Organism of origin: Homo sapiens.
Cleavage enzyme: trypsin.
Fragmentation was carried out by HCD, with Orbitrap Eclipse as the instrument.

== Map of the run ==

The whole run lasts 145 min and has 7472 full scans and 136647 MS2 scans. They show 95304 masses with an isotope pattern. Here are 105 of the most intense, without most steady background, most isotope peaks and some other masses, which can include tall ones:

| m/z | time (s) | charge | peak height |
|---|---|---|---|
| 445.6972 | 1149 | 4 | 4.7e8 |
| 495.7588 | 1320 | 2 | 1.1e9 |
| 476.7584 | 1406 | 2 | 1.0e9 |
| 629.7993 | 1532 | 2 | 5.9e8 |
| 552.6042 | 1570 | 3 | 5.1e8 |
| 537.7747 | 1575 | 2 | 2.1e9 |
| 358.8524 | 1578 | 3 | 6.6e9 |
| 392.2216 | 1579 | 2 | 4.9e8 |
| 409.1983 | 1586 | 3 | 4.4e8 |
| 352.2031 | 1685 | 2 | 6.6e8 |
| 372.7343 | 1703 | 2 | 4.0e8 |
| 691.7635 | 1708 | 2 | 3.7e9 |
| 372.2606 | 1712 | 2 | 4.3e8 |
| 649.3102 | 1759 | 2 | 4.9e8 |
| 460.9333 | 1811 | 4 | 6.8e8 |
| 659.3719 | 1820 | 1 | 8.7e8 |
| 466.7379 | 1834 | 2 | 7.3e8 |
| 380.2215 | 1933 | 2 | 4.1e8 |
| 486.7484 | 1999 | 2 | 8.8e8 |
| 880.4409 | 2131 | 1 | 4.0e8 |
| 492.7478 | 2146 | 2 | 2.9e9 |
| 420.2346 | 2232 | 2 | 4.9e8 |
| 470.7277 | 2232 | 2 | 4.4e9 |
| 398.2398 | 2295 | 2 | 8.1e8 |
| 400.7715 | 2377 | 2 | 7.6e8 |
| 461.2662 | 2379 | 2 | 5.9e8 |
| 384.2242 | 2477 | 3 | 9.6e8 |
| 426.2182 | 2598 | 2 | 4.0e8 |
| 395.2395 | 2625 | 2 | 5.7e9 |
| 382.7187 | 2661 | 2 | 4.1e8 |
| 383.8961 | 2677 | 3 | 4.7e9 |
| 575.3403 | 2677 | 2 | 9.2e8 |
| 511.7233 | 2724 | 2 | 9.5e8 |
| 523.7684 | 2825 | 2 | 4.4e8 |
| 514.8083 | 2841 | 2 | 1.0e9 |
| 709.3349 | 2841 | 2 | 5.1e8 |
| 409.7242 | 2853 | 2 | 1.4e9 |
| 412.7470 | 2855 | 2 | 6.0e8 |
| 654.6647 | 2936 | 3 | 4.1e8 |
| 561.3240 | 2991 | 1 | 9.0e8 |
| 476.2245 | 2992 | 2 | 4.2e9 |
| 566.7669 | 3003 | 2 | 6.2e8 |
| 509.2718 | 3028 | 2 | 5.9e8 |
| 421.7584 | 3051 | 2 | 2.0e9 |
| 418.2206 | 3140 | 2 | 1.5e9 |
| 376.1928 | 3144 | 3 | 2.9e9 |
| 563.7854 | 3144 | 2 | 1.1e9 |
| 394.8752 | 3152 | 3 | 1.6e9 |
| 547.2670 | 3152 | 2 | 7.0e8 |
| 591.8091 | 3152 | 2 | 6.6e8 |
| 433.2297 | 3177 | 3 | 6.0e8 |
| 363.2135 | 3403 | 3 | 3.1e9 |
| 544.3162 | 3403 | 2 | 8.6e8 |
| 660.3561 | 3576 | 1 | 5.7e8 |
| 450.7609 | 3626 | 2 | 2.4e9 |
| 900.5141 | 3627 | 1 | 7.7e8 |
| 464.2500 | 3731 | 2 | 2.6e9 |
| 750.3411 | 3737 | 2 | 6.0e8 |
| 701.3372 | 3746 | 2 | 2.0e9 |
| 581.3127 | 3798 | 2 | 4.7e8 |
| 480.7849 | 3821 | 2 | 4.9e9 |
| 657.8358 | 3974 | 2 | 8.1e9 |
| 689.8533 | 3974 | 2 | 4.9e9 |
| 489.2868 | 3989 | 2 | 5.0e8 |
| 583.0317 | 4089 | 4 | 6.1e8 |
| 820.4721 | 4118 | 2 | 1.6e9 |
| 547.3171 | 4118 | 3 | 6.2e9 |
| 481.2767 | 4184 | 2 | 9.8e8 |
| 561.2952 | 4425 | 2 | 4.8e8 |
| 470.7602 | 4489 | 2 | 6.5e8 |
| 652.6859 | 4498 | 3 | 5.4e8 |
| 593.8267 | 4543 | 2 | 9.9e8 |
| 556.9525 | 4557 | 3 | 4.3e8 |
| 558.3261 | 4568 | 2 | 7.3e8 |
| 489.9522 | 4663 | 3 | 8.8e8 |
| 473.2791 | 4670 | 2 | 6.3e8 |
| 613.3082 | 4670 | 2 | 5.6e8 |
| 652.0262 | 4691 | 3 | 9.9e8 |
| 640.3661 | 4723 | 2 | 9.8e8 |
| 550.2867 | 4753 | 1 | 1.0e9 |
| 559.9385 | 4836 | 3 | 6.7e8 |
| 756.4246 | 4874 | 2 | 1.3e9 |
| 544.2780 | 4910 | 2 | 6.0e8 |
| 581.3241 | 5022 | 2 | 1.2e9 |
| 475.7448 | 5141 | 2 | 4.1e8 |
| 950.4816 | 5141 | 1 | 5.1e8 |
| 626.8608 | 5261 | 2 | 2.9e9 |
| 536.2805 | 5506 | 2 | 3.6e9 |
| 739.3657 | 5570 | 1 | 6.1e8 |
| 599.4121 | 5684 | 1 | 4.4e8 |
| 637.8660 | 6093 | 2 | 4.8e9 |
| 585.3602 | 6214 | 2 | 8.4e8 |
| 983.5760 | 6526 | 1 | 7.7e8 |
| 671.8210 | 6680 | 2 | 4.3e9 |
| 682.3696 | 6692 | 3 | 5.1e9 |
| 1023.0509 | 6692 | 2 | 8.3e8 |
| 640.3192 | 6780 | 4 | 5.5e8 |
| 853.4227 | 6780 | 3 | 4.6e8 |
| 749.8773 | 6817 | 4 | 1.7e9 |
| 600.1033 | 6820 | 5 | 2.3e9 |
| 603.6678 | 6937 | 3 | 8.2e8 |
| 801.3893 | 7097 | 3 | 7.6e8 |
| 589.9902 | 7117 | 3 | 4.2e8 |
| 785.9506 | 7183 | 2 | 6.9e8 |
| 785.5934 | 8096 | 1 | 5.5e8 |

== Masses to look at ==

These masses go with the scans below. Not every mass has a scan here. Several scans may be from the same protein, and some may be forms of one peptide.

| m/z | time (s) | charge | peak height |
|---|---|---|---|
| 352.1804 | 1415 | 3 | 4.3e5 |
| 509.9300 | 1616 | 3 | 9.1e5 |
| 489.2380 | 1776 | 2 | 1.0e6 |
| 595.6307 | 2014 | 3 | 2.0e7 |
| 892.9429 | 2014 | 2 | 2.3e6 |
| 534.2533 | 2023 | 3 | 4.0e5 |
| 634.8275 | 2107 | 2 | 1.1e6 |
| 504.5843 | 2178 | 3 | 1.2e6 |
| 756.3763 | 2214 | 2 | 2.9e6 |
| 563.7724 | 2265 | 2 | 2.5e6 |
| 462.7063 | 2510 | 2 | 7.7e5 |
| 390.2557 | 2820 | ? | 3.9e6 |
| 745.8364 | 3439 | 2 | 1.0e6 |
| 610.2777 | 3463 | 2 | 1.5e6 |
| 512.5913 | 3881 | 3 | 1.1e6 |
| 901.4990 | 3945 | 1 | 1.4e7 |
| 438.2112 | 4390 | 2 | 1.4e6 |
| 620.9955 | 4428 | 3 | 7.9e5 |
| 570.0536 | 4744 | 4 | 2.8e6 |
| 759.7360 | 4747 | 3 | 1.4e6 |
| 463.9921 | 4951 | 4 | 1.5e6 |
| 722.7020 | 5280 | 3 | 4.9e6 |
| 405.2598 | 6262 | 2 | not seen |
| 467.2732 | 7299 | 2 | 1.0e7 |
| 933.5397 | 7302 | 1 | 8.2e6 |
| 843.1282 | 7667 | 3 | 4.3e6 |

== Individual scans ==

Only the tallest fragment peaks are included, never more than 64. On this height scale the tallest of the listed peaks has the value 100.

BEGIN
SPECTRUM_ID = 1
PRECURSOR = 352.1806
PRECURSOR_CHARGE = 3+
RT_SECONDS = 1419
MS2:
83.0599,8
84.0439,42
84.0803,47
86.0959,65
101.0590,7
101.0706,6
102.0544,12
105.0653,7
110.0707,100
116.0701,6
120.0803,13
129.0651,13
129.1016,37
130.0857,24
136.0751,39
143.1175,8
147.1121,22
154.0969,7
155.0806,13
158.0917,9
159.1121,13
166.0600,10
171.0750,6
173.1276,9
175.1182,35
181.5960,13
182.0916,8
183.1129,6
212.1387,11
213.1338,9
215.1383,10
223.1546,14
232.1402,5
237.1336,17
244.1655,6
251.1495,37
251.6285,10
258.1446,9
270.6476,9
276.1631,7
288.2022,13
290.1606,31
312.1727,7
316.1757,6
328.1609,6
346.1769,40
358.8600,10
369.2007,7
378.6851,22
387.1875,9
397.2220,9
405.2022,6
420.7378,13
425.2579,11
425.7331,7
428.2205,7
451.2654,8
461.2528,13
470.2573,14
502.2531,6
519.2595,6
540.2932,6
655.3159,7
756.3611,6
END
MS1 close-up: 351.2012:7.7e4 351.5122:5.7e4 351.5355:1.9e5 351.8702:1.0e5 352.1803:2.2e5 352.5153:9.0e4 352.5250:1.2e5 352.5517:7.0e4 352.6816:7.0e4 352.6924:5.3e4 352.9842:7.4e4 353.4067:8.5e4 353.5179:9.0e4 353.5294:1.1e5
Best match: QAVTDDHIR
Reliability: very strong, 99%
Protein: Flavin reductase (NADPH) (BLVRB, P30043)
Peak identities: 175.1182 (y1), 288.2022 (y2), 425.2579 (y3), 213.1338 (y3++), 540.2932 (y4), 270.6476 (y4++), 655.3159 (y5), 328.1609 (y5++), 756.3611 (y6), 378.6851 (y6++), 428.2205 (y7++), 158.0917 (y1-NH3), 182.0916 (b2-H2O), 101.0706 (a1), 346.1769 (parent-H2O+++), 387.1875 (int. AVTD), 84.0439 (immonium Q-NH3), 86.0959 (immonium L/I), 110.0707 (immonium H)

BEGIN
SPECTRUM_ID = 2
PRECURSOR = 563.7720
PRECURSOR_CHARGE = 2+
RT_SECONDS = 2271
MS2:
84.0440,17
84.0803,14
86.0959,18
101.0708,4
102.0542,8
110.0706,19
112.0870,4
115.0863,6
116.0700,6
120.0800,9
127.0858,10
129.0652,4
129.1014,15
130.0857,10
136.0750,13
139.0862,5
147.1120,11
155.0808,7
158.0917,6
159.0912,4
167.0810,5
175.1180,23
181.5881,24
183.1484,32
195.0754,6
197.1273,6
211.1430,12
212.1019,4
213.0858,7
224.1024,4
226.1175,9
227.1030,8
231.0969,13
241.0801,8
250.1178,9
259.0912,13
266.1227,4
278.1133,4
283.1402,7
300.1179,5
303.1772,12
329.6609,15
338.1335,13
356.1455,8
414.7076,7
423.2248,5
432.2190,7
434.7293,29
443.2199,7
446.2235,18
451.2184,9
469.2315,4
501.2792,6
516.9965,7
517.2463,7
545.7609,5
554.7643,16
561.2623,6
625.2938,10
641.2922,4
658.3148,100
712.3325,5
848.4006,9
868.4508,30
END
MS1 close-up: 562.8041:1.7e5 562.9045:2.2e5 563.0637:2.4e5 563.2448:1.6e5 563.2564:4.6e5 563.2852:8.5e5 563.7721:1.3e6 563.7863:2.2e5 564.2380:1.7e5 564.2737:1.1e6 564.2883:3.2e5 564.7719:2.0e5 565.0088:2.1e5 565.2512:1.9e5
Best match: EEPLPEEQR
Reliability: very strong, 99%
Protein: Band 4.1-like protein 2 (EPB41L2, O43491)
Peak identities: 175.1180 (y1), 303.1772 (y2), 432.2190 (y3), 561.2623 (y4), 658.3148 (y5), 329.6609 (y5++), 868.4508 (y7), 434.7293 (y7++), 259.0912 (b2), 356.1455 (b3), 469.2315 (b4), 158.0917 (y1-NH3), 641.2922 (y5-NH3), 241.0801 (b2-H2O), 338.1335 (b3-H2O), 451.2184 (b4-H2O), 102.0542 (a1), 231.0969 (a2), 554.7643 (parent-H2O++), 183.1484 (int. PL-CO), 211.1430 (int. PL), 227.1030 (int. EP), 84.0440 (immonium E-H2O), 86.0959 (immonium L/I), 101.0708 (immonium Q), 112.0870 (immonium R-NH3)

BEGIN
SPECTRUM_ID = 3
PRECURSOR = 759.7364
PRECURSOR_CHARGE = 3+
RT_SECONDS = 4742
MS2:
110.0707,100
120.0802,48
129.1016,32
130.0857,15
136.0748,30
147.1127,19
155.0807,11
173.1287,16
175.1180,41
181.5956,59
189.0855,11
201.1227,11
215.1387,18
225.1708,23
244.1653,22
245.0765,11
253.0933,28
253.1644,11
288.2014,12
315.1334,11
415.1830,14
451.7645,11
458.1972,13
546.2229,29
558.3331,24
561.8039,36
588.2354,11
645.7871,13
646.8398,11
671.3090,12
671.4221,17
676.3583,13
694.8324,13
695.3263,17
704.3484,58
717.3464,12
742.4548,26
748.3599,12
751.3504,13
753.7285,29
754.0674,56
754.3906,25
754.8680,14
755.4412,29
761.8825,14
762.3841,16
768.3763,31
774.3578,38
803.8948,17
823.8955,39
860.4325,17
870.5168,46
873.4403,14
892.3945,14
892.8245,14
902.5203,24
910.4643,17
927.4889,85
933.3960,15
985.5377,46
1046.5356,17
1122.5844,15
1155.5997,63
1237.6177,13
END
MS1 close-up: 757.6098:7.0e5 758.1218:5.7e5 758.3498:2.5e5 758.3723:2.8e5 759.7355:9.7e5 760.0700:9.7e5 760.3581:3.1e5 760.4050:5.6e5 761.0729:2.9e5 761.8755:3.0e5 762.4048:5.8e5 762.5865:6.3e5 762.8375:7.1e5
Best match: RIVITGDGDIDHDQALAQAIR
Reliability: very strong, 99%
Protein: Band 4.1-like protein 2 (EPB41L2, O43491)
Peak identities: 175.1180 (y1), 288.2014 (y2), 558.3331 (y5), 671.4221 (y6), 742.4548 (y7), 870.5168 (y8), 985.5377 (y9), 1122.5844 (y10), 561.8039 (y10++), 1237.6177 (y11), 761.8825 (y14++), 755.4412 (b7), 927.4889 (b9), 1155.5997 (b11), 646.8398 (b12++), 704.3484 (b13++), 768.3763 (b14++), 803.8948 (b15++), 860.4325 (b16++), 253.1644 (b2-NH3), 910.4643 (b9-NH3), 753.7285 (parent-H2O+++), 754.0674 (parent-NH3+++), 215.1387 (int. IT), 253.0933 (int. DH), 110.0707 (immonium H), 762.3841 (y14++ isotope)

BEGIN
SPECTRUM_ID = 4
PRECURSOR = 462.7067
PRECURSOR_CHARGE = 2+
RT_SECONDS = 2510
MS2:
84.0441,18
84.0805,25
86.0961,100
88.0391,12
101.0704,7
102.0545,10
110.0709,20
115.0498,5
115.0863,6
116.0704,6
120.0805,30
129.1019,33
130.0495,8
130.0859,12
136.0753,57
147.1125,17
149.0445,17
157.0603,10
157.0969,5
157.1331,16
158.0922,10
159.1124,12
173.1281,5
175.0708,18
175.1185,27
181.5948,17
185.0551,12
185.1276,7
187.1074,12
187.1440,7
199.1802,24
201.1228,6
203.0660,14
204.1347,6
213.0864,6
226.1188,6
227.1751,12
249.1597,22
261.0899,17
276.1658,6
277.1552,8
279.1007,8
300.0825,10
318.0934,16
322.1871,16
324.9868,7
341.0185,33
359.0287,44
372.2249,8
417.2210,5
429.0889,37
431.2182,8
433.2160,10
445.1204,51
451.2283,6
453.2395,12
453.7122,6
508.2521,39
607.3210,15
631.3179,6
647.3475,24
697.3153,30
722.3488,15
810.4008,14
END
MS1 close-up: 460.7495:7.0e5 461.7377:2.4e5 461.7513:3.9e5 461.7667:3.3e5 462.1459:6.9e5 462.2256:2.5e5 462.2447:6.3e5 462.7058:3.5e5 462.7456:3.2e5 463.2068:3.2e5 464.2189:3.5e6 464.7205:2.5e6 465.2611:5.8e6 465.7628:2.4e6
Best match: DSDVGEFR
Reliability: very strong, 99%
Protein: HLA class II histocompatibility antigen, DRB1 beta chain (HLA-DRB1, P01911) (or a close relative)
Peak identities: 175.1185 (y1), 322.1871 (y2), 451.2283 (y3), 508.2521 (y4), 607.3210 (y5), 722.3488 (y6), 203.0660 (b2), 318.0934 (b3), 158.0922 (y1-NH3), 433.2160 (y3-H2O), 185.0551 (b2-H2O), 300.0825 (b3-H2O), 88.0391 (a1), 175.0708 (a2), 84.0441 (immonium E-H2O), 102.0545 (immonium E), 120.0805 (immonium F)

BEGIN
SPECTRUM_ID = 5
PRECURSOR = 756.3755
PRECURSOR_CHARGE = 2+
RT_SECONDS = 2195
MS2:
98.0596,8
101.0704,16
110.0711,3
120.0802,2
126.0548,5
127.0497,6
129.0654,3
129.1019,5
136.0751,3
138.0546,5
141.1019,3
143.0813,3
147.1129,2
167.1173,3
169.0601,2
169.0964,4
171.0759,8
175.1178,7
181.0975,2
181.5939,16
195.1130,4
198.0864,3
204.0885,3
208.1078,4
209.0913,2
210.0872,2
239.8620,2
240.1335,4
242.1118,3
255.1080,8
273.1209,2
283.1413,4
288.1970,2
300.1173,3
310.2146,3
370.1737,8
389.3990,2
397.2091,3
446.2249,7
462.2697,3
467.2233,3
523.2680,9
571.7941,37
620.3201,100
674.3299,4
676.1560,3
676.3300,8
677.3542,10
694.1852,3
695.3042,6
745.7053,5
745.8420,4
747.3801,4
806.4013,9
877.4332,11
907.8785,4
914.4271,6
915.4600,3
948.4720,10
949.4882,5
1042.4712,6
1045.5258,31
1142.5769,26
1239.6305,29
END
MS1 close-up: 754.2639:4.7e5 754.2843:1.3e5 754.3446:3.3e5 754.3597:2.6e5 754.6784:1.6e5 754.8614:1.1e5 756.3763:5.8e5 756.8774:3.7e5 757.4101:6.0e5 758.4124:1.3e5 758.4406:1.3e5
Best match: GSQPPPAAESQSSLR
Reliability: very strong, 99%
Protein: Band 4.1-like protein 2 (EPB41L2, O43491)
Peak identities: 175.1178 (y1), 462.2697 (y4), 677.3542 (y6), 806.4013 (y7), 877.4332 (y8), 948.4720 (y9), 1045.5258 (y10), 523.2680 (y10++), 1142.5769 (y11), 571.7941 (y11++), 1239.6305 (y12), 620.3201 (y12++), 273.1209 (b3), 370.1737 (b4), 467.2233 (b5), 127.0497 (b2-H2O), 255.1080 (b3-H2O), 747.3801 (parent-H2O++), 141.1019 (int. PA-CO), 143.0813 (int. AA), 167.1173 (int. PP-CO), 169.0964 (int. PA), 195.1130 (int. PP), 240.1335 (int. PAA), 101.0704 (immonium Q)

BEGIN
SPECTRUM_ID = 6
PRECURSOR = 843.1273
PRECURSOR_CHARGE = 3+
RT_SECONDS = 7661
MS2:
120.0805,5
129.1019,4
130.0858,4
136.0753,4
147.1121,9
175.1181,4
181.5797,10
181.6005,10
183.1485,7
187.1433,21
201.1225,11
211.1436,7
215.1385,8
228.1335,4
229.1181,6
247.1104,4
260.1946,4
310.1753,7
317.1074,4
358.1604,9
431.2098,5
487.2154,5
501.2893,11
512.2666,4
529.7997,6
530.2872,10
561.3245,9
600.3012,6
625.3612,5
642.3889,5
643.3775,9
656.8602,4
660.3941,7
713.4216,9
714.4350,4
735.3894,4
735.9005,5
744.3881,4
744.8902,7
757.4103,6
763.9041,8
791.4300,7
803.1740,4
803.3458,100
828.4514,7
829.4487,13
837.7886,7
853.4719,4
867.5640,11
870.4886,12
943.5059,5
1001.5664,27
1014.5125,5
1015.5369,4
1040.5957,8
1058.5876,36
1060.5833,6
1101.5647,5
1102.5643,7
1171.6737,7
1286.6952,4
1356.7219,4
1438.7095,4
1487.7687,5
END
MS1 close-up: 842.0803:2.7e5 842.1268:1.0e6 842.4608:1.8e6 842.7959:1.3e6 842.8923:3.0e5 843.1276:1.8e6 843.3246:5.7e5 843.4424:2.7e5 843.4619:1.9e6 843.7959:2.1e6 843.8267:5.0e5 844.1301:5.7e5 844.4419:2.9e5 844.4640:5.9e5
Best match: TITDVINIGIGGSDLGPLMVTEALK
Reliability: very strong, 99%
Protein: Glucose-6-phosphate isomerase (GPI, P06744)
Peak identities: 147.1121 (y1), 260.1946 (y2), 561.3245 (y5), 660.3941 (y6), 791.4300 (y7), 1001.5664 (y9), 501.2893 (y9++), 1058.5876 (y10), 529.7997 (y10++), 1171.6737 (y11), 1286.6952 (y12), 1487.7687 (y15), 744.3881 (y15++), 829.4487 (y17++), 215.1385 (b2), 431.2098 (b4), 530.2872 (b5), 643.3775 (b6), 757.4103 (b7), 870.4886 (b8), 1040.5957 (b10), 1356.7219 (b14), 129.1019 (y1-H2O), 130.0858 (y1-NH3), 642.3889 (y6-H2O), 735.3894 (y15-H2O++), 512.2666 (b5-H2O), 625.3612 (b6-H2O), 853.4719 (b8-NH3), 187.1433 (a2), 183.1485 (int. PL-CO), 201.1225 (int. VT), 211.1436 (int. PL), 228.1335 (int. IN), 229.1181 (int. DL), 317.1074 (int. GGSD), 744.8902 (y15++ isotope)

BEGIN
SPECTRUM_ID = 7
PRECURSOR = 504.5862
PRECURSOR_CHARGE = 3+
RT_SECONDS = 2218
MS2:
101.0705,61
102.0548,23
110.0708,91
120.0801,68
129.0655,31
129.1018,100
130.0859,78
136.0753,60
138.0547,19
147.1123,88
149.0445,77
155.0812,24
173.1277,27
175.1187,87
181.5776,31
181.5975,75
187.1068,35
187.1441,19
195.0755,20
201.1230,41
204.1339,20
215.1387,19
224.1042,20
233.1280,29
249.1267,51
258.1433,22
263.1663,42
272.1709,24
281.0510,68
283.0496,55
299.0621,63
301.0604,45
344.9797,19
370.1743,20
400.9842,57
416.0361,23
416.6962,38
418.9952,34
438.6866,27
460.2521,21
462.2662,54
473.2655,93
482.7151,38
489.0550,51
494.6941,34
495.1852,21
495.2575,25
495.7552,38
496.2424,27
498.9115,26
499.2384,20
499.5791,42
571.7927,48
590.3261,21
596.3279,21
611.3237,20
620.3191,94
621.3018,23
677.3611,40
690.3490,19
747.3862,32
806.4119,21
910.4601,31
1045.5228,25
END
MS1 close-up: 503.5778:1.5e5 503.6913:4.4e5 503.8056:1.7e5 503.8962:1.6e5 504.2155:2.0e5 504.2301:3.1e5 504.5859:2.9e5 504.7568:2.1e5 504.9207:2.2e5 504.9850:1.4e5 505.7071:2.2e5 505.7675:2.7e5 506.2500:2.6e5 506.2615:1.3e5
Same neutral mass as scan 5, at another charge and at about the same time. Shared peaks include that scan's b4, y1, y4, y6, y10, y11++ and y12++.
Best match: GSQPPPAAESQSSLR
Reliability: very strong, 99%
Protein: Band 4.1-like protein 2 (EPB41L2, O43491)
Peak identities: 175.1187 (y1), 462.2662 (y4), 590.3261 (y5), 677.3611 (y6), 1045.5228 (y10), 571.7927 (y11++), 620.3191 (y12++), 370.1743 (b4), 498.9115 (parent-NH3+++), 101.0705 (immonium Q), 102.0548 (immonium E)

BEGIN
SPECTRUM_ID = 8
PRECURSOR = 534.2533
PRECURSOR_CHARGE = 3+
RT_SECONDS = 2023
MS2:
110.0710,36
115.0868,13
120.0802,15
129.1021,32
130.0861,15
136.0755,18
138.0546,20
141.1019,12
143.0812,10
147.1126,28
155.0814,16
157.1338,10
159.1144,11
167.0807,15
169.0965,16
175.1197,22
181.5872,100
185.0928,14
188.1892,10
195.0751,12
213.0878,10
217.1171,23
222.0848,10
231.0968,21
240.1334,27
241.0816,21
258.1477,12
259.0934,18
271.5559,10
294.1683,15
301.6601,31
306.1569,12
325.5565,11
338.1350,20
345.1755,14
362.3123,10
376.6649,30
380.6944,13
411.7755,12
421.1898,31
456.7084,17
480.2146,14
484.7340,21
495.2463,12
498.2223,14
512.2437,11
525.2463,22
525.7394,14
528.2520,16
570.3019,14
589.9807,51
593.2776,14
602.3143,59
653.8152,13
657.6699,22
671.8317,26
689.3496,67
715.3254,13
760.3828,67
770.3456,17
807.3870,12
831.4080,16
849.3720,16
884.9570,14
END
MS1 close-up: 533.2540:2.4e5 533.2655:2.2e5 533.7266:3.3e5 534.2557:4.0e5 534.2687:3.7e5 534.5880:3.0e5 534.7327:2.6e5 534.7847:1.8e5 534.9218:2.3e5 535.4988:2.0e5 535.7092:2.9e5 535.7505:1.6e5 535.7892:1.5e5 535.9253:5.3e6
Best match: EEPAAAGSGAASPSAAEK
Reliability: strong, 90%
Protein: Myristoylated alanine-rich C-kinase substrate (MARCKS, P29966)
Peak identities: 147.1126 (y1), 602.3143 (y6), 301.6601 (y6++), 689.3496 (y7), 345.1755 (y7++), 760.3828 (y8), 380.6944 (y8++), 671.8317 (y16++), 259.0934 (b2), 498.2223 (b5), 129.1021 (y1-H2O), 130.0861 (y1-NH3), 258.1477 (y2-H2O), 241.0816 (b2-H2O), 338.1350 (b3-H2O), 480.2146 (b5-H2O), 231.0968 (a2), 528.2520 (parent-H2O+++), 240.1334 (int. PAA)

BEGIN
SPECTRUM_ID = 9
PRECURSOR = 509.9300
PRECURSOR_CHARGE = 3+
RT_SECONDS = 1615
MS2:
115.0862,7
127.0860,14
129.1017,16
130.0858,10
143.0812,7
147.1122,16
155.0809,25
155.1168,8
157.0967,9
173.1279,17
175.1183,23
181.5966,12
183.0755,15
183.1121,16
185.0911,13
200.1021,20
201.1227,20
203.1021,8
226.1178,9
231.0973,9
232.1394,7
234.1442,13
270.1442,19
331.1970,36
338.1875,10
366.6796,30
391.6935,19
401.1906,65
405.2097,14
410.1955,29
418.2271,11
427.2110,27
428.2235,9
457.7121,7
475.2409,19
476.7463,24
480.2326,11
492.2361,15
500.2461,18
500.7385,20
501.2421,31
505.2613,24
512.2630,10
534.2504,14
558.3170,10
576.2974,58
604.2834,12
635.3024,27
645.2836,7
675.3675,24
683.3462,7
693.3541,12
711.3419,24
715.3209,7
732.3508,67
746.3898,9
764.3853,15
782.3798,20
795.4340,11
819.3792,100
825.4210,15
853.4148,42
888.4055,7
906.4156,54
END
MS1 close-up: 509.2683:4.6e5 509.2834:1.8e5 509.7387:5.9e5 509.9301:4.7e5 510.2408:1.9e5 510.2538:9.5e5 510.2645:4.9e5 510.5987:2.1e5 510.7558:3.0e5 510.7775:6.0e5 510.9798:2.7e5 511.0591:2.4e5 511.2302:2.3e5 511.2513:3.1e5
Best match: AAERPGEAAVASSPSK
Reliability: very strong, 99%
Protein: Myristoylated alanine-rich C-kinase substrate (MARCKS, P29966)
Peak identities: 147.1122 (y1), 234.1442 (y2), 331.1970 (y3), 418.2271 (y4), 505.2613 (y5), 576.2974 (y6), 675.3675 (y7), 338.1875 (y7++), 693.3541 (y14++), 143.0812 (b2), 428.2235 (b4), 711.3419 (b7), 782.3798 (b8), 391.6935 (b8++), 853.4148 (b9), 427.2110 (b9++), 476.7463 (b10++), 512.2630 (b11++), 129.1017 (y1-H2O), 130.0858 (y1-NH3), 157.0967 (y3-H2O++), 115.0862 (a2), 683.3462 (a7), 825.4210 (a9), 764.3853 (parent++)

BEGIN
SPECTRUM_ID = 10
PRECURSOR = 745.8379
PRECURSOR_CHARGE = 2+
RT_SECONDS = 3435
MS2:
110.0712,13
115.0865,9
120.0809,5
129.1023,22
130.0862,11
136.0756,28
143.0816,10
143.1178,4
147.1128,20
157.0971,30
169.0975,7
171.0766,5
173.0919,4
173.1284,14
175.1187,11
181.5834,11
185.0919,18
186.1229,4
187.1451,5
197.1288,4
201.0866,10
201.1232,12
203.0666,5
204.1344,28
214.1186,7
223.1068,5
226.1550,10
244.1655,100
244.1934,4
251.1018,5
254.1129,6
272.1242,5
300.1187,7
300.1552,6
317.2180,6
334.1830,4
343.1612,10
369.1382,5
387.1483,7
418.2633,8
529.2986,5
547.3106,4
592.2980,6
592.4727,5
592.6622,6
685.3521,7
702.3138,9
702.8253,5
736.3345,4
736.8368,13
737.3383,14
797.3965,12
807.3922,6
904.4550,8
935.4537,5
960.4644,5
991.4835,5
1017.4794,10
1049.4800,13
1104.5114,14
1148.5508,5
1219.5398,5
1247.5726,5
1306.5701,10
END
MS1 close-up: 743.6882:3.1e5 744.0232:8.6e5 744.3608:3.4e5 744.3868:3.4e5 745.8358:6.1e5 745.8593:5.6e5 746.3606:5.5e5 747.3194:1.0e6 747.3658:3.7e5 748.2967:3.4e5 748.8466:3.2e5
Best match: SPSDSGYSYETIGK
Reliability: very strong, 99%
Protein: Microtubule-associated protein 1B (MAP1B, P46821)
Peak identities: 147.1128 (y1), 204.1344 (y2), 317.2180 (y3), 418.2633 (y4), 547.3106 (y5), 797.3965 (y7), 960.4644 (y8), 1017.4794 (y9), 1104.5114 (y10), 1219.5398 (y11), 1306.5701 (y12), 702.3138 (y13++), 185.0919 (b2), 272.1242 (b3), 387.1483 (b4), 129.1023 (y1-H2O), 130.0862 (y1-NH3), 186.1229 (y2-H2O), 529.2986 (y5-H2O), 254.1129 (b3-H2O), 369.1382 (b4-H2O), 157.0971 (a2), 736.8368 (parent-H2O++), 300.1187 (int. PSD), 136.0756 (immonium Y), 737.3383 (parent-H2O++ isotope)

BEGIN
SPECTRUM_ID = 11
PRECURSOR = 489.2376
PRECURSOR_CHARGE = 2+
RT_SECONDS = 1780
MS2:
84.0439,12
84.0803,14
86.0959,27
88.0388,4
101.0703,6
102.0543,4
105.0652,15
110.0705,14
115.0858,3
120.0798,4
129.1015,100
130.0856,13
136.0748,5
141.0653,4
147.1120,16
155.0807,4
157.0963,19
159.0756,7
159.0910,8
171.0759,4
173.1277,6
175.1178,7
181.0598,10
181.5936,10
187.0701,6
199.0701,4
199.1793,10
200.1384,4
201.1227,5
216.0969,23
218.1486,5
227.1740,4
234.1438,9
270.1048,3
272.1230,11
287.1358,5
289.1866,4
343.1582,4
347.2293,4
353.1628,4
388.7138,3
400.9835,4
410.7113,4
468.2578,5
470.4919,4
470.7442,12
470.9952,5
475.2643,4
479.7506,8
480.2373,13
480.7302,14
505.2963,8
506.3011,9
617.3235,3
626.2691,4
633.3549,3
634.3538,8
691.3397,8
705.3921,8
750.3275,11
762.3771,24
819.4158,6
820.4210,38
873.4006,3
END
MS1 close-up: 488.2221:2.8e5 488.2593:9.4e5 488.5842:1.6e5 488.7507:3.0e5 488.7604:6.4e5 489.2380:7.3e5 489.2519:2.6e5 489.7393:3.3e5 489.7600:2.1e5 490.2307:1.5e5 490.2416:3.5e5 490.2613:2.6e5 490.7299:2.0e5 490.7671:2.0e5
Best match: SQASEWAAK
Reliability: very strong, 99%
Protein: Glucosamine-6-phosphate deaminase 1 (GNPDA1, P46926)
Peak identities: 147.1120 (y1), 218.1486 (y2), 289.1866 (y3), 475.2643 (y4), 691.3397 (y6), 762.3771 (y7), 216.0969 (b2), 287.1358 (b3), 129.1015 (y1-H2O), 130.0856 (y1-NH3), 200.1384 (y2-H2O), 201.1227 (y2-NH3), 873.4006 (y8-NH3), 199.0701 (b2-NH3), 270.1048 (b3-NH3), 480.2373 (parent-H2O++), 84.0439 (immonium E-H2O), 84.0803 (immonium K-NH3), 101.0703 (immonium Q), 102.0543 (immonium E), 159.0910 (immonium W)

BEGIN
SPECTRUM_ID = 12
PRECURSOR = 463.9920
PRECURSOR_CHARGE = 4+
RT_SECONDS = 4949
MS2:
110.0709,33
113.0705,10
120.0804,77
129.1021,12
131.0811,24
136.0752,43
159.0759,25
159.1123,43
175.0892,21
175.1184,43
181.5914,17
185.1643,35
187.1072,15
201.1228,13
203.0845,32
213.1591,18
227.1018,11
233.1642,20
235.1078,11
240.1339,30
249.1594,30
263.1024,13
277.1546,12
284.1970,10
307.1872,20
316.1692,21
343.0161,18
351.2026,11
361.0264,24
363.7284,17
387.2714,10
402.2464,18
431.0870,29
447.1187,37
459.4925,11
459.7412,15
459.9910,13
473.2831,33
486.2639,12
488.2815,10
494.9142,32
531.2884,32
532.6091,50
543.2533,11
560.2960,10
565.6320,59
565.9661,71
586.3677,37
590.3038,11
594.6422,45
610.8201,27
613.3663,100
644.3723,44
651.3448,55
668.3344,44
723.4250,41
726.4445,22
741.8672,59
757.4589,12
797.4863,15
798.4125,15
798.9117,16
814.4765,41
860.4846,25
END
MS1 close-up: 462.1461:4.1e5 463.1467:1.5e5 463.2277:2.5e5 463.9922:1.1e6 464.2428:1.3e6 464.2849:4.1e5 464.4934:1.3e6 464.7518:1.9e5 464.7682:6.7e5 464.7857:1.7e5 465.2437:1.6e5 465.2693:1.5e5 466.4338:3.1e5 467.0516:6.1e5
Best match: ASVLFDTMQHHLALNR
Reliability: very strong, 99%
Protein: Microtubule-associated protein 1B (MAP1B, P46821)
Peak identities: 175.1184 (y1), 402.2464 (y3), 473.2831 (y4), 586.3677 (y5), 723.4250 (y6), 860.4846 (y7), 560.2960 (y9++), 610.8201 (y10++), 668.3344 (y11++), 741.8672 (y12++), 494.9142 (y12+++), 798.4125 (y13++), 532.6091 (y13+++), 565.6320 (y14+++), 594.6422 (y15+++), 159.0759 (b2), 486.2639 (y8-NH3++), 240.1339 (b3-H2O), 131.0811 (a2), 459.4925 (parent-H2O++++), 459.7412 (parent-NH3++++), 159.1123 (int. SV-CO), 185.1643 (int. VL-CO), 187.1072 (int. SV), 213.1591 (int. VL), 235.1078 (int. FD-CO), 263.1024 (int. FD), 110.0709 (immonium H), 120.0804 (immonium F), 459.9910 (parent-NH3++++ isotope), 565.9661 (y14+++ isotope), 798.9117 (y13++ isotope)
Looks chimeric with: MALPELVR, 2+, precursor 464.77. Ions: 203.0845 (b2), 316.1692 (b3), 387.2714 (y3), 613.3663 (y5), 797.4863 (y7)

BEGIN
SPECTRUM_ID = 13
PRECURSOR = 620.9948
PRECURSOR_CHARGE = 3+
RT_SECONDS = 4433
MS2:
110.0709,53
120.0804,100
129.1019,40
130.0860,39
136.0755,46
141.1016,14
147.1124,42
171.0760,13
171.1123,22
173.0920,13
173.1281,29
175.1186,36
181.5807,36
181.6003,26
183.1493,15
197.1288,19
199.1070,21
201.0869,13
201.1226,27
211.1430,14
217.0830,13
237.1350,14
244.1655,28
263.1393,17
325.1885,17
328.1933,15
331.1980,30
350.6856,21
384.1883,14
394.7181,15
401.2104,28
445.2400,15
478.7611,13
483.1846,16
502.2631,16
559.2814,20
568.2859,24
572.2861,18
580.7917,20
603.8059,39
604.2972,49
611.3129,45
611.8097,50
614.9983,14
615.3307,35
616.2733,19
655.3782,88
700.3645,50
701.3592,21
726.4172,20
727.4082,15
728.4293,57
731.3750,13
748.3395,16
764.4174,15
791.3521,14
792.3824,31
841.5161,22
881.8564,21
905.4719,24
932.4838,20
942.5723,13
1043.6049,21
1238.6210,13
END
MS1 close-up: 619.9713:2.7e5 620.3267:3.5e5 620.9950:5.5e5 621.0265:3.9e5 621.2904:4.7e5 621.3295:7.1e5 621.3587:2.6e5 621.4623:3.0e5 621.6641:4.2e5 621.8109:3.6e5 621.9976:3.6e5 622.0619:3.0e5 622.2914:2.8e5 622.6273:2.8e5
Best match: SEEHPVLLTEAPLNPSK
Reliability: very strong, 99%
Protein: Beta-centractin (ACTR1B, P42025)
Peak identities: 147.1124 (y1), 331.1980 (y3), 445.2400 (y4), 655.3782 (y6), 328.1933 (y6++), 726.4172 (y7), 478.7611 (y9++), 217.0830 (b2), 483.1846 (b4), 792.3824 (b7), 905.4719 (b8), 568.2859 (b10++), 603.8059 (b11++), 129.1019 (y1-H2O), 130.0860 (y1-NH3), 559.2814 (b10-H2O++), 614.9983 (parent-H2O+++), 325.1885 (int. PLN), 110.0709 (immonium H)

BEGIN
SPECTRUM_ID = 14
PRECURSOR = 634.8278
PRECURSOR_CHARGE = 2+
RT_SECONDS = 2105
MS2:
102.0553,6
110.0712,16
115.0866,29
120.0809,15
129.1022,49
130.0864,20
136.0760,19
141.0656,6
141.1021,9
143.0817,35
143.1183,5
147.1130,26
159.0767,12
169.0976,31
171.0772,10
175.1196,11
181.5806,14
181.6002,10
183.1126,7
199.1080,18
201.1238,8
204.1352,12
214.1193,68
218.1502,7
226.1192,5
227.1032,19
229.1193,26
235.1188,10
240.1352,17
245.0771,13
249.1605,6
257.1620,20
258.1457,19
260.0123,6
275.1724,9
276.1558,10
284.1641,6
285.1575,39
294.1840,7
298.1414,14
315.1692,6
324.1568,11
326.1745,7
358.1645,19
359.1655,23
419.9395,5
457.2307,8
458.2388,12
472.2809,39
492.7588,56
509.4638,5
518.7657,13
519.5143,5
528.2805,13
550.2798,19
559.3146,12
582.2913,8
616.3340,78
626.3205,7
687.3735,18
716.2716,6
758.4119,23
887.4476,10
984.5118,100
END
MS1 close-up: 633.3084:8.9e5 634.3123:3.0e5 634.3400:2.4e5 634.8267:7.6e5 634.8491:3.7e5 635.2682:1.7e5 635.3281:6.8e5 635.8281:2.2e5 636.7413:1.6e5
Best match: AAAAPEAGASPVEK
Reliability: very strong, 99%
Protein: Myristoylated alanine-rich C-kinase substrate (MARCKS, P29966)
Peak identities: 147.1130 (y1), 276.1558 (y2), 472.2809 (y4), 559.3146 (y5), 687.3735 (y7), 758.4119 (y8), 887.4476 (y9), 984.5118 (y10), 492.7588 (y10++), 528.2805 (y11++), 143.0817 (b2), 214.1193 (b3), 285.1575 (b4), 582.2913 (b7), 129.1022 (y1-H2O), 130.0864 (y1-NH3), 258.1457 (y2-H2O), 115.0866 (a2), 257.1620 (a4), 626.3205 (parent-NH3++), 141.0656 (int. AS-H2O), 141.1021 (int. AP-CO), 159.0767 (int. AS), 169.0976 (int. AP), 199.1080 (int. PE-CO), 201.1238 (int. VE-CO), 227.1032 (int. PE), 229.1193 (int. VE), 240.1352 (int. AAP), 284.1641 (int. SPV), 298.1414 (int. APE), 326.1745 (int. PVE), 102.0553 (immonium E)

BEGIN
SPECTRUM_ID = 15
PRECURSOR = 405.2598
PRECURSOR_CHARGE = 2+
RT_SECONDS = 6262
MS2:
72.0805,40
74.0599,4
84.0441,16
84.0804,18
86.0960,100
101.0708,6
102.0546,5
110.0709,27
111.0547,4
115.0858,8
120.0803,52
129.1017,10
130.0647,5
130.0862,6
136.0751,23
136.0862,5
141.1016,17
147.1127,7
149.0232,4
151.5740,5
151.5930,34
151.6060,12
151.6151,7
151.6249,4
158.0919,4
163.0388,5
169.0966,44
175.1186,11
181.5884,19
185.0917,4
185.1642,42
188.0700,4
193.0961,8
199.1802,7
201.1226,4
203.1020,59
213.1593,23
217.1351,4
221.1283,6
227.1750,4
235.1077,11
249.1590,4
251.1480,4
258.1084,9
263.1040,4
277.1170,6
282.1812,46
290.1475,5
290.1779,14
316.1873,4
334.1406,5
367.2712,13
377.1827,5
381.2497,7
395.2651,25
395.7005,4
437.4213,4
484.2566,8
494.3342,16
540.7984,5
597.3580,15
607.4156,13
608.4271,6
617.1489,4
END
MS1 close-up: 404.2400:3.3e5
Best match: VLPALLPS
Reliability: strong, 95%
Protein: Fumarylacetoacetase (FAH, P16930)
Peak identities: 203.1020 (y2), 316.1873 (y3), 597.3580 (y6), 213.1593 (b2), 381.2497 (b4), 494.3342 (b5), 607.4156 (b6), 185.0917 (y2-H2O), 185.1642 (a2), 282.1812 (int. LPA), 395.2651 (int. LPAL), 72.0805 (immonium V), 86.0960 (immonium L/I)

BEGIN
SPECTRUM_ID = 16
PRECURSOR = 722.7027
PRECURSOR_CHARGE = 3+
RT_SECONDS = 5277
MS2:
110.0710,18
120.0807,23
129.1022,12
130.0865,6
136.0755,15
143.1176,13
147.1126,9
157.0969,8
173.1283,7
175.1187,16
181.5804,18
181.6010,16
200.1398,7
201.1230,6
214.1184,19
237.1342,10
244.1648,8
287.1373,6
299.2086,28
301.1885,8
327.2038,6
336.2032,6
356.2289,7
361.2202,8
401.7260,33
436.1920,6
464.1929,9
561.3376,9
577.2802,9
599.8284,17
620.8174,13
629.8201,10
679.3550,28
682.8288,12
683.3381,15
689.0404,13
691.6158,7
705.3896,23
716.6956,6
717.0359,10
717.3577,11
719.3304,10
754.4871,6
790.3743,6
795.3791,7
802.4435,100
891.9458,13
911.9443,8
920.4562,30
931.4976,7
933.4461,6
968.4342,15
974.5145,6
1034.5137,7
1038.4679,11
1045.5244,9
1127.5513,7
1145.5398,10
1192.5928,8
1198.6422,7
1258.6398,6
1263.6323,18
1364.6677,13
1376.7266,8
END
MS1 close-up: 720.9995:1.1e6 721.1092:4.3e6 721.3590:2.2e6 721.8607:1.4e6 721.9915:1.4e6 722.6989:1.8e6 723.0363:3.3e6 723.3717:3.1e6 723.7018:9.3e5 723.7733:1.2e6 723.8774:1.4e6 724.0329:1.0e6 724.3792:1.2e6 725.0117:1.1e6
Best match: VGGIGPDGHIAFNEPGSSLVSR
Reliability: very strong, 99%
Protein: Glucosamine-6-phosphate deaminase 1 (GNPDA1, P46926) (or a close relative)
Peak identities: 175.1187 (y1), 361.2202 (y3), 561.3376 (y5), 705.3896 (y7), 802.4435 (y8), 401.7260 (y8++), 931.4976 (y9), 1045.5244 (y10), 1192.5928 (y11), 1263.6323 (y12), 1376.7266 (y13), 891.9458 (y17++), 920.4562 (y18++), 157.0969 (b2), 214.1184 (b3), 327.2038 (b4), 790.3743 (b9), 974.5145 (b11), 1364.6677 (b14), 682.8288 (b14++), 911.9443 (y18-NH3++), 129.1022 (a2), 299.2086 (a4), 716.6956 (parent-H2O+++), 717.0359 (parent-NH3+++), 173.1283 (int. SL-CO), 201.1230 (int. SL), 110.0710 (immonium H), 120.0807 (immonium F)

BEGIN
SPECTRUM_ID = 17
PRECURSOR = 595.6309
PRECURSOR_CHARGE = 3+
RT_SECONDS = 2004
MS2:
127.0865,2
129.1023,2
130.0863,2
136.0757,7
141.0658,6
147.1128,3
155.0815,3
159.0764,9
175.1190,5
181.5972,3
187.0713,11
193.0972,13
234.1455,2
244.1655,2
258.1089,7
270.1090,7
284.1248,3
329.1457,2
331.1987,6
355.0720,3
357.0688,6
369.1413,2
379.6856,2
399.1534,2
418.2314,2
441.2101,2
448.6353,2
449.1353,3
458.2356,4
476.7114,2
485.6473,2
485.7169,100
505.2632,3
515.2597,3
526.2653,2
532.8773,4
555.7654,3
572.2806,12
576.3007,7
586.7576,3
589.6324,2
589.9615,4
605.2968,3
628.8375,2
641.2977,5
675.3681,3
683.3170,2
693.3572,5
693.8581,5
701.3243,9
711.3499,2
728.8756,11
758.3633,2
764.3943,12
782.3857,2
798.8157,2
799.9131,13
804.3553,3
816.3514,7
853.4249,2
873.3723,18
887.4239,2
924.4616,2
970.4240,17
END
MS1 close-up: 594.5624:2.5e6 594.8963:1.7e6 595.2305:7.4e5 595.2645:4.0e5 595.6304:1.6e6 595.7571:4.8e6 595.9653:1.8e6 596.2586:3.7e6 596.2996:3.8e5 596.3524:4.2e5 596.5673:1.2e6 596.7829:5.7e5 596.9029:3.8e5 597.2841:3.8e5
Relative to scan 9, this peptide measures about 257.10 Da heavier. Recurring here: scan 9's y1, y2, y3, y4, y5, y6, y7 and y14++. Shifted by that mass, divided by the ion's charge: scan 9's b9++ to 555.7654 (b12++ here), b10++ to 605.2968 (b13++ here).
Best match: GEAAAERPGEAAVASSPSK
Reliability: very strong, 99%
Protein: Myristoylated alanine-rich C-kinase substrate (MARCKS, P29966)
Peak identities: 147.1128 (y1), 234.1455 (y2), 331.1987 (y3), 418.2314 (y4), 505.2632 (y5), 576.3007 (y6), 675.3681 (y7), 628.8375 (y13++), 693.3572 (y14++), 728.8756 (y15++), 764.3943 (y16++), 799.9131 (y17++), 187.0713 (b2), 258.1089 (b3), 329.1457 (b4), 782.3857 (b8), 555.7654 (b12++), 605.2968 (b13++), 129.1023 (y1-H2O), 130.0863 (y1-NH3), 159.0764 (a2), 589.6324 (parent-H2O+++), 589.9615 (parent-NH3+++), 284.1248 (int. PGE), 693.8581 (y14++ isotope)
Looks chimeric with: GYPGDEGGPGER, 2+, precursor 595.76. Ions: 175.1190 (y1), 458.2356 (y4), 515.2597 (y5), 572.2806 (y6), 701.3243 (y7), 816.3514 (y8), 873.3723 (y9), 970.4240 (y10)

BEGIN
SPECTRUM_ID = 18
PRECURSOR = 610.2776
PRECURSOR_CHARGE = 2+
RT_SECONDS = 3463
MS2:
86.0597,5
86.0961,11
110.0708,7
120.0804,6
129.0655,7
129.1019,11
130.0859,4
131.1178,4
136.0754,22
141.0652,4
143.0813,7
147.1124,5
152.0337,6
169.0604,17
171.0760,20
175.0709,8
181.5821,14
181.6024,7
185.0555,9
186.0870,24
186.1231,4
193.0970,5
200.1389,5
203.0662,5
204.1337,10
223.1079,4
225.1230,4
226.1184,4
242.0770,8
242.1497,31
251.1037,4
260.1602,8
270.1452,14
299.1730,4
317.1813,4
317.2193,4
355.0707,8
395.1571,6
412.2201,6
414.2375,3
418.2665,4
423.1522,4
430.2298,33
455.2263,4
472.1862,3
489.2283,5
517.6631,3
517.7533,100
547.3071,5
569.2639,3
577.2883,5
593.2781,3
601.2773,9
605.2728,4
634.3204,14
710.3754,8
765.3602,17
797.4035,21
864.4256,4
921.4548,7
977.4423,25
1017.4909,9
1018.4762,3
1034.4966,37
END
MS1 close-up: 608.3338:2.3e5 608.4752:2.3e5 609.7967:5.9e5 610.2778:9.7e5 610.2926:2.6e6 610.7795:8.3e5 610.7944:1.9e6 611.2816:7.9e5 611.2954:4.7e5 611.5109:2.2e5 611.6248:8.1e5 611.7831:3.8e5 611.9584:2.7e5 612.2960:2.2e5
Against scan 10, this peptide measures about 271.12 Da lighter. Shared peaks include that scan's y1, y2, y3, y4, y5, y7 and y9.
Best match: DSGYSYETIGK
Reliability: very strong, 99%
Protein: Microtubule-associated protein 1B (MAP1B, P46821)
Peak identities: 147.1124 (y1), 204.1337 (y2), 317.2193 (y3), 418.2665 (y4), 547.3071 (y5), 710.3754 (y6), 797.4035 (y7), 1017.4909 (y9), 203.0662 (b2), 423.1522 (b4), 129.1019 (y1-H2O), 130.0859 (y1-NH3), 186.1231 (y2-H2O), 185.0555 (b2-H2O), 242.0770 (b3-H2O), 175.0709 (a2), 395.1571 (a4), 601.2773 (parent-H2O++), 86.0961 (immonium L/I), 136.0754 (immonium Y)

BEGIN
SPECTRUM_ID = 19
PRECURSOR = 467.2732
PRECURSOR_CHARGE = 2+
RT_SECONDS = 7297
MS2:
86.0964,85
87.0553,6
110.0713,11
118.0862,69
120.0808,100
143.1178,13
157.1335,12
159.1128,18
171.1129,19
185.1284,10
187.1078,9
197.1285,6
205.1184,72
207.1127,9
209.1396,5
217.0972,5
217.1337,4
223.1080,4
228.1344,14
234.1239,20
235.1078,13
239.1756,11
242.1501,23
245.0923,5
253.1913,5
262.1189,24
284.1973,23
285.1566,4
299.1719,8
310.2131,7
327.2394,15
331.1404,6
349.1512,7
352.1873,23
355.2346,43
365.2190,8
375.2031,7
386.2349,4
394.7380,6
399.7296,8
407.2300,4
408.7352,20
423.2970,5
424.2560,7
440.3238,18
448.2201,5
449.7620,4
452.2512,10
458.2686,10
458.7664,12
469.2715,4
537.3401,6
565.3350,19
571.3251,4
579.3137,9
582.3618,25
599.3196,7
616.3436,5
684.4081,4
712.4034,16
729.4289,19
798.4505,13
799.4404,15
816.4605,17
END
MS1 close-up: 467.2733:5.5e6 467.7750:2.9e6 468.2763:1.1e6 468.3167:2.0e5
Best match: LGLALNFSV
Reliability: very strong, 99%
Protein: 14-3-3 protein epsilon (YWHAE, P62258) (or a close relative)
Peak identities: 118.0862 (y1), 205.1184 (y2), 352.1873 (y3), 579.3137 (y5), 171.1129 (b2), 284.1973 (b3), 355.2346 (b4), 582.3618 (b6), 729.4289 (b7), 816.4605 (b8), 187.1078 (y2-H2O), 448.2201 (y4-H2O), 565.3350 (b6-NH3), 712.4034 (b7-NH3), 798.4505 (b8-H2O), 799.4404 (b8-NH3), 143.1178 (a2), 327.2394 (a4), 458.2686 (parent-H2O++), 157.1335 (int. LA-CO), 185.1284 (int. LA), 207.1127 (int. FS-CO), 217.0972 (int. FS-H2O), 228.1344 (int. LN), 234.1239 (int. NF-CO), 235.1078 (int. FS), 242.1501 (int. GLA), 262.1189 (int. NF), 299.1719 (int. ALN), 331.1404 (int. NFS-H2O), 349.1512 (int. NFS), 375.2031 (int. LNF), 86.0964 (immonium L/I), 87.0553 (immonium N), 120.0808 (immonium F), 458.7664 (parent-H2O++ isotope)

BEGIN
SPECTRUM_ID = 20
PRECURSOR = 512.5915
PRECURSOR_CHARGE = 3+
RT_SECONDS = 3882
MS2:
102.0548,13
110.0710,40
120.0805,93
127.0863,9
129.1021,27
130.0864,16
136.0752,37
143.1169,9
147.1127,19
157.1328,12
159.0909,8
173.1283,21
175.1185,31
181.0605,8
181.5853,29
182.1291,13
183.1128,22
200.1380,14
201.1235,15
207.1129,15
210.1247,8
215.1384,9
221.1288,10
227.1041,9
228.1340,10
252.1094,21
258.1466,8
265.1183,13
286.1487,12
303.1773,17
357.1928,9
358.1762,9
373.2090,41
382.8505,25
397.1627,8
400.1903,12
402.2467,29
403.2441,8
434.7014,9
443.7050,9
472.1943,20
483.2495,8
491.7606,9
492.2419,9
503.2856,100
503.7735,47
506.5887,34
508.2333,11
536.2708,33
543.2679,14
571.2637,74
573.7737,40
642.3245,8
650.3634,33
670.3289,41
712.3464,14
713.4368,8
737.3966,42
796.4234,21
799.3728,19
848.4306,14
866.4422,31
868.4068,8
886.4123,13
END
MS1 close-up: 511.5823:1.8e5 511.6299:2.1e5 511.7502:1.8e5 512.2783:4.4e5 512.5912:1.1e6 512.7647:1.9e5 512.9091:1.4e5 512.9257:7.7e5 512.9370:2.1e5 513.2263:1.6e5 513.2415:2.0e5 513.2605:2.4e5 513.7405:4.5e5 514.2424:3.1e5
Best match: HNYGVVESFTVQR
Reliability: very strong, 99%
Protein: HLA class II histocompatibility antigen, DRB1 beta chain (HLA-DRB1, P01911)
Peak identities: 175.1185 (y1), 303.1773 (y2), 402.2467 (y3), 503.2856 (y4), 650.3634 (y5), 737.3966 (y6), 866.4422 (y7), 483.2495 (y8++), 252.1094 (b2), 472.1943 (b4), 571.2637 (b5), 670.3289 (b6), 799.3728 (b7), 400.1903 (b7++), 886.4123 (b8), 443.7050 (b8++), 286.1487 (y2-NH3), 848.4306 (y7-H2O), 397.1627 (b3-H2O), 868.4068 (b8-H2O), 434.7014 (b8-H2O++), 508.2333 (b9-H2O++), 543.2679 (a5), 506.5887 (parent-H2O+++), 173.1283 (int. TV-CO), 183.1128 (int. TV-H2O), 200.1380 (int. VQ-CO), 201.1235 (int. TV), 228.1340 (int. VQ), 102.0548 (immonium E), 110.0710 (immonium H), 120.0805 (immonium F), 136.0752 (immonium Y)

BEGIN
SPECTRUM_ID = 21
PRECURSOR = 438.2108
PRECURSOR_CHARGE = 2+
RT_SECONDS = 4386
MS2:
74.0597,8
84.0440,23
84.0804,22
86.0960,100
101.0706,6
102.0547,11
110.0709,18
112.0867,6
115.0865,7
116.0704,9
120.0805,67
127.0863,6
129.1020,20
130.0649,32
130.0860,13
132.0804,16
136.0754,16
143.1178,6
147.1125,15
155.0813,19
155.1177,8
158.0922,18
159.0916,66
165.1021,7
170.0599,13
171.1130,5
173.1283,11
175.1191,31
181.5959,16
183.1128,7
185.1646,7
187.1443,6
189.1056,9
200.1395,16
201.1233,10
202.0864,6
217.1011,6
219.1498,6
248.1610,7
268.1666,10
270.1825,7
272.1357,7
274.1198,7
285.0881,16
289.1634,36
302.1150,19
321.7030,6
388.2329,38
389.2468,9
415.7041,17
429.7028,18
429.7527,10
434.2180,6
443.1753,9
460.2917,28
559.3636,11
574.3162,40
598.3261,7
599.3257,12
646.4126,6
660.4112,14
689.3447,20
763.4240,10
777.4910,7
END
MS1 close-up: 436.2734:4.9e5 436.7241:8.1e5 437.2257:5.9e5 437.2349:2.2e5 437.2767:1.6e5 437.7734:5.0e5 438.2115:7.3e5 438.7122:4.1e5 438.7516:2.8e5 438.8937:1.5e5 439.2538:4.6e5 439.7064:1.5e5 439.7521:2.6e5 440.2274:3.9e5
Best match: WDWVGGR
Reliability: very strong, 99%
Protein: Glucose-6-phosphate isomerase (GPI, P06744)
Peak identities: 175.1191 (y1), 289.1634 (y3), 388.2329 (y4), 574.3162 (y5), 689.3447 (y6), 302.1150 (b2), 158.0922 (y1-NH3), 272.1357 (y3-NH3), 274.1198 (a2), 429.7028 (parent-NH3++), 112.0867 (immonium R-NH3), 159.0916 (immonium W)

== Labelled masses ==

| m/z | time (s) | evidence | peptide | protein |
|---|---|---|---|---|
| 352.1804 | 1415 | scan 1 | QAVTDDHIR | BLVRB |
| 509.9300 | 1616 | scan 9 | AAERPGEAAVASSPSK | MARCKS |
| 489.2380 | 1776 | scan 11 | SQASEWAAK | GNPDA1 |
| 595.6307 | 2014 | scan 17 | GEAAAERPGEAAVASSPSK | MARCKS |
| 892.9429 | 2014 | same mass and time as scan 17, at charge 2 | GEAAAERPGEAAVASSPSK | MARCKS |
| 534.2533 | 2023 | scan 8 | EEPAAAGSGAASPSAAEK | MARCKS |
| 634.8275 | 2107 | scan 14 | AAAAPEAGASPVEK | MARCKS |
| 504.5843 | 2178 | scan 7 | GSQPPPAAESQSSLR | EPB41L2 |
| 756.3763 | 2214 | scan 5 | GSQPPPAAESQSSLR | EPB41L2 |
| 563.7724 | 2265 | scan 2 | EEPLPEEQR | EPB41L2 |
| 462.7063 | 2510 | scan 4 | DSDVGEFR | HLA-DRB1 (or a close relative) |
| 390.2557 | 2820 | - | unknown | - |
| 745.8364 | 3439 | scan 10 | SPSDSGYSYETIGK | MAP1B |
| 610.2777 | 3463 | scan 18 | DSGYSYETIGK | MAP1B |
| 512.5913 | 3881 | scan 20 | HNYGVVESFTVQR | HLA-DRB1 |
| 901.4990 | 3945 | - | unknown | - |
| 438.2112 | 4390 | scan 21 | WDWVGGR | GPI |
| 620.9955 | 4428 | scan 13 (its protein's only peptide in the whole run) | SEEHPVLLTEAPLNPSK | ACTR1B (rests on one peptide) |
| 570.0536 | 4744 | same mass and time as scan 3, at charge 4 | RIVITGDGDIDHDQALAQAIR | EPB41L2 |
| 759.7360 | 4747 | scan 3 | RIVITGDGDIDHDQALAQAIR | EPB41L2 |
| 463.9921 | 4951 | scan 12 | ASVLFDTMQHHLALNR | MAP1B |
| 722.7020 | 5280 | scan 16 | VGGIGPDGHIAFNEPGSSLVSR | GNPDA1 (or a close relative) |
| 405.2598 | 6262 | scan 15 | VLPALLPS | FAH |
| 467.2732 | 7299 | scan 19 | LGLALNFSV | YWHAE (or a close relative) |
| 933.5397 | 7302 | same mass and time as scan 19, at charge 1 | LGLALNFSV | YWHAE (or a close relative) |
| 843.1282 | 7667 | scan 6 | TITDVINIGIGGSDLGPLMVTEALK | GPI |

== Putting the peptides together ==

- Scans 2, 3, 5 and 7: 3 peptides of Band 4.1-like protein 2 (EPB41L2, O43491). These scans cover residues 46-60, 115-123 and 957-977 of its 1005 residues.
- Scans 4 and 20: 2 peptides of HLA class II histocompatibility antigen, DRB1 beta chain (HLA-DRB1, P01911). These scans cover residues 70-77 and 110-122 of its 266 residues. 1 of the peptides could also come from a close relative.
- Scans 6 and 21: 2 peptides of Glucose-6-phosphate isomerase (GPI, P06744). These scans cover residues 148-172 and 267-273 of its 558 residues.
- Scans 8, 9, 14 and 17: 4 peptides of Myristoylated alanine-rich C-kinase substrate (MARCKS, P29966). These scans cover residues 12-30, 70-87 and 92-105 of its 332 residues.
- Scans 10, 12 and 18: 3 peptides of Microtubule-associated protein 1B (MAP1B, P46821). These scans cover residues 1834-1849 and 1915-1928 of its 2468 residues.
- Scans 11 and 16: 2 peptides of Glucosamine-6-phosphate deaminase 1 (GNPDA1, P46926). These scans cover residues 10-18 and 135-156 of its 289 residues. 1 of the peptides could also come from a close relative.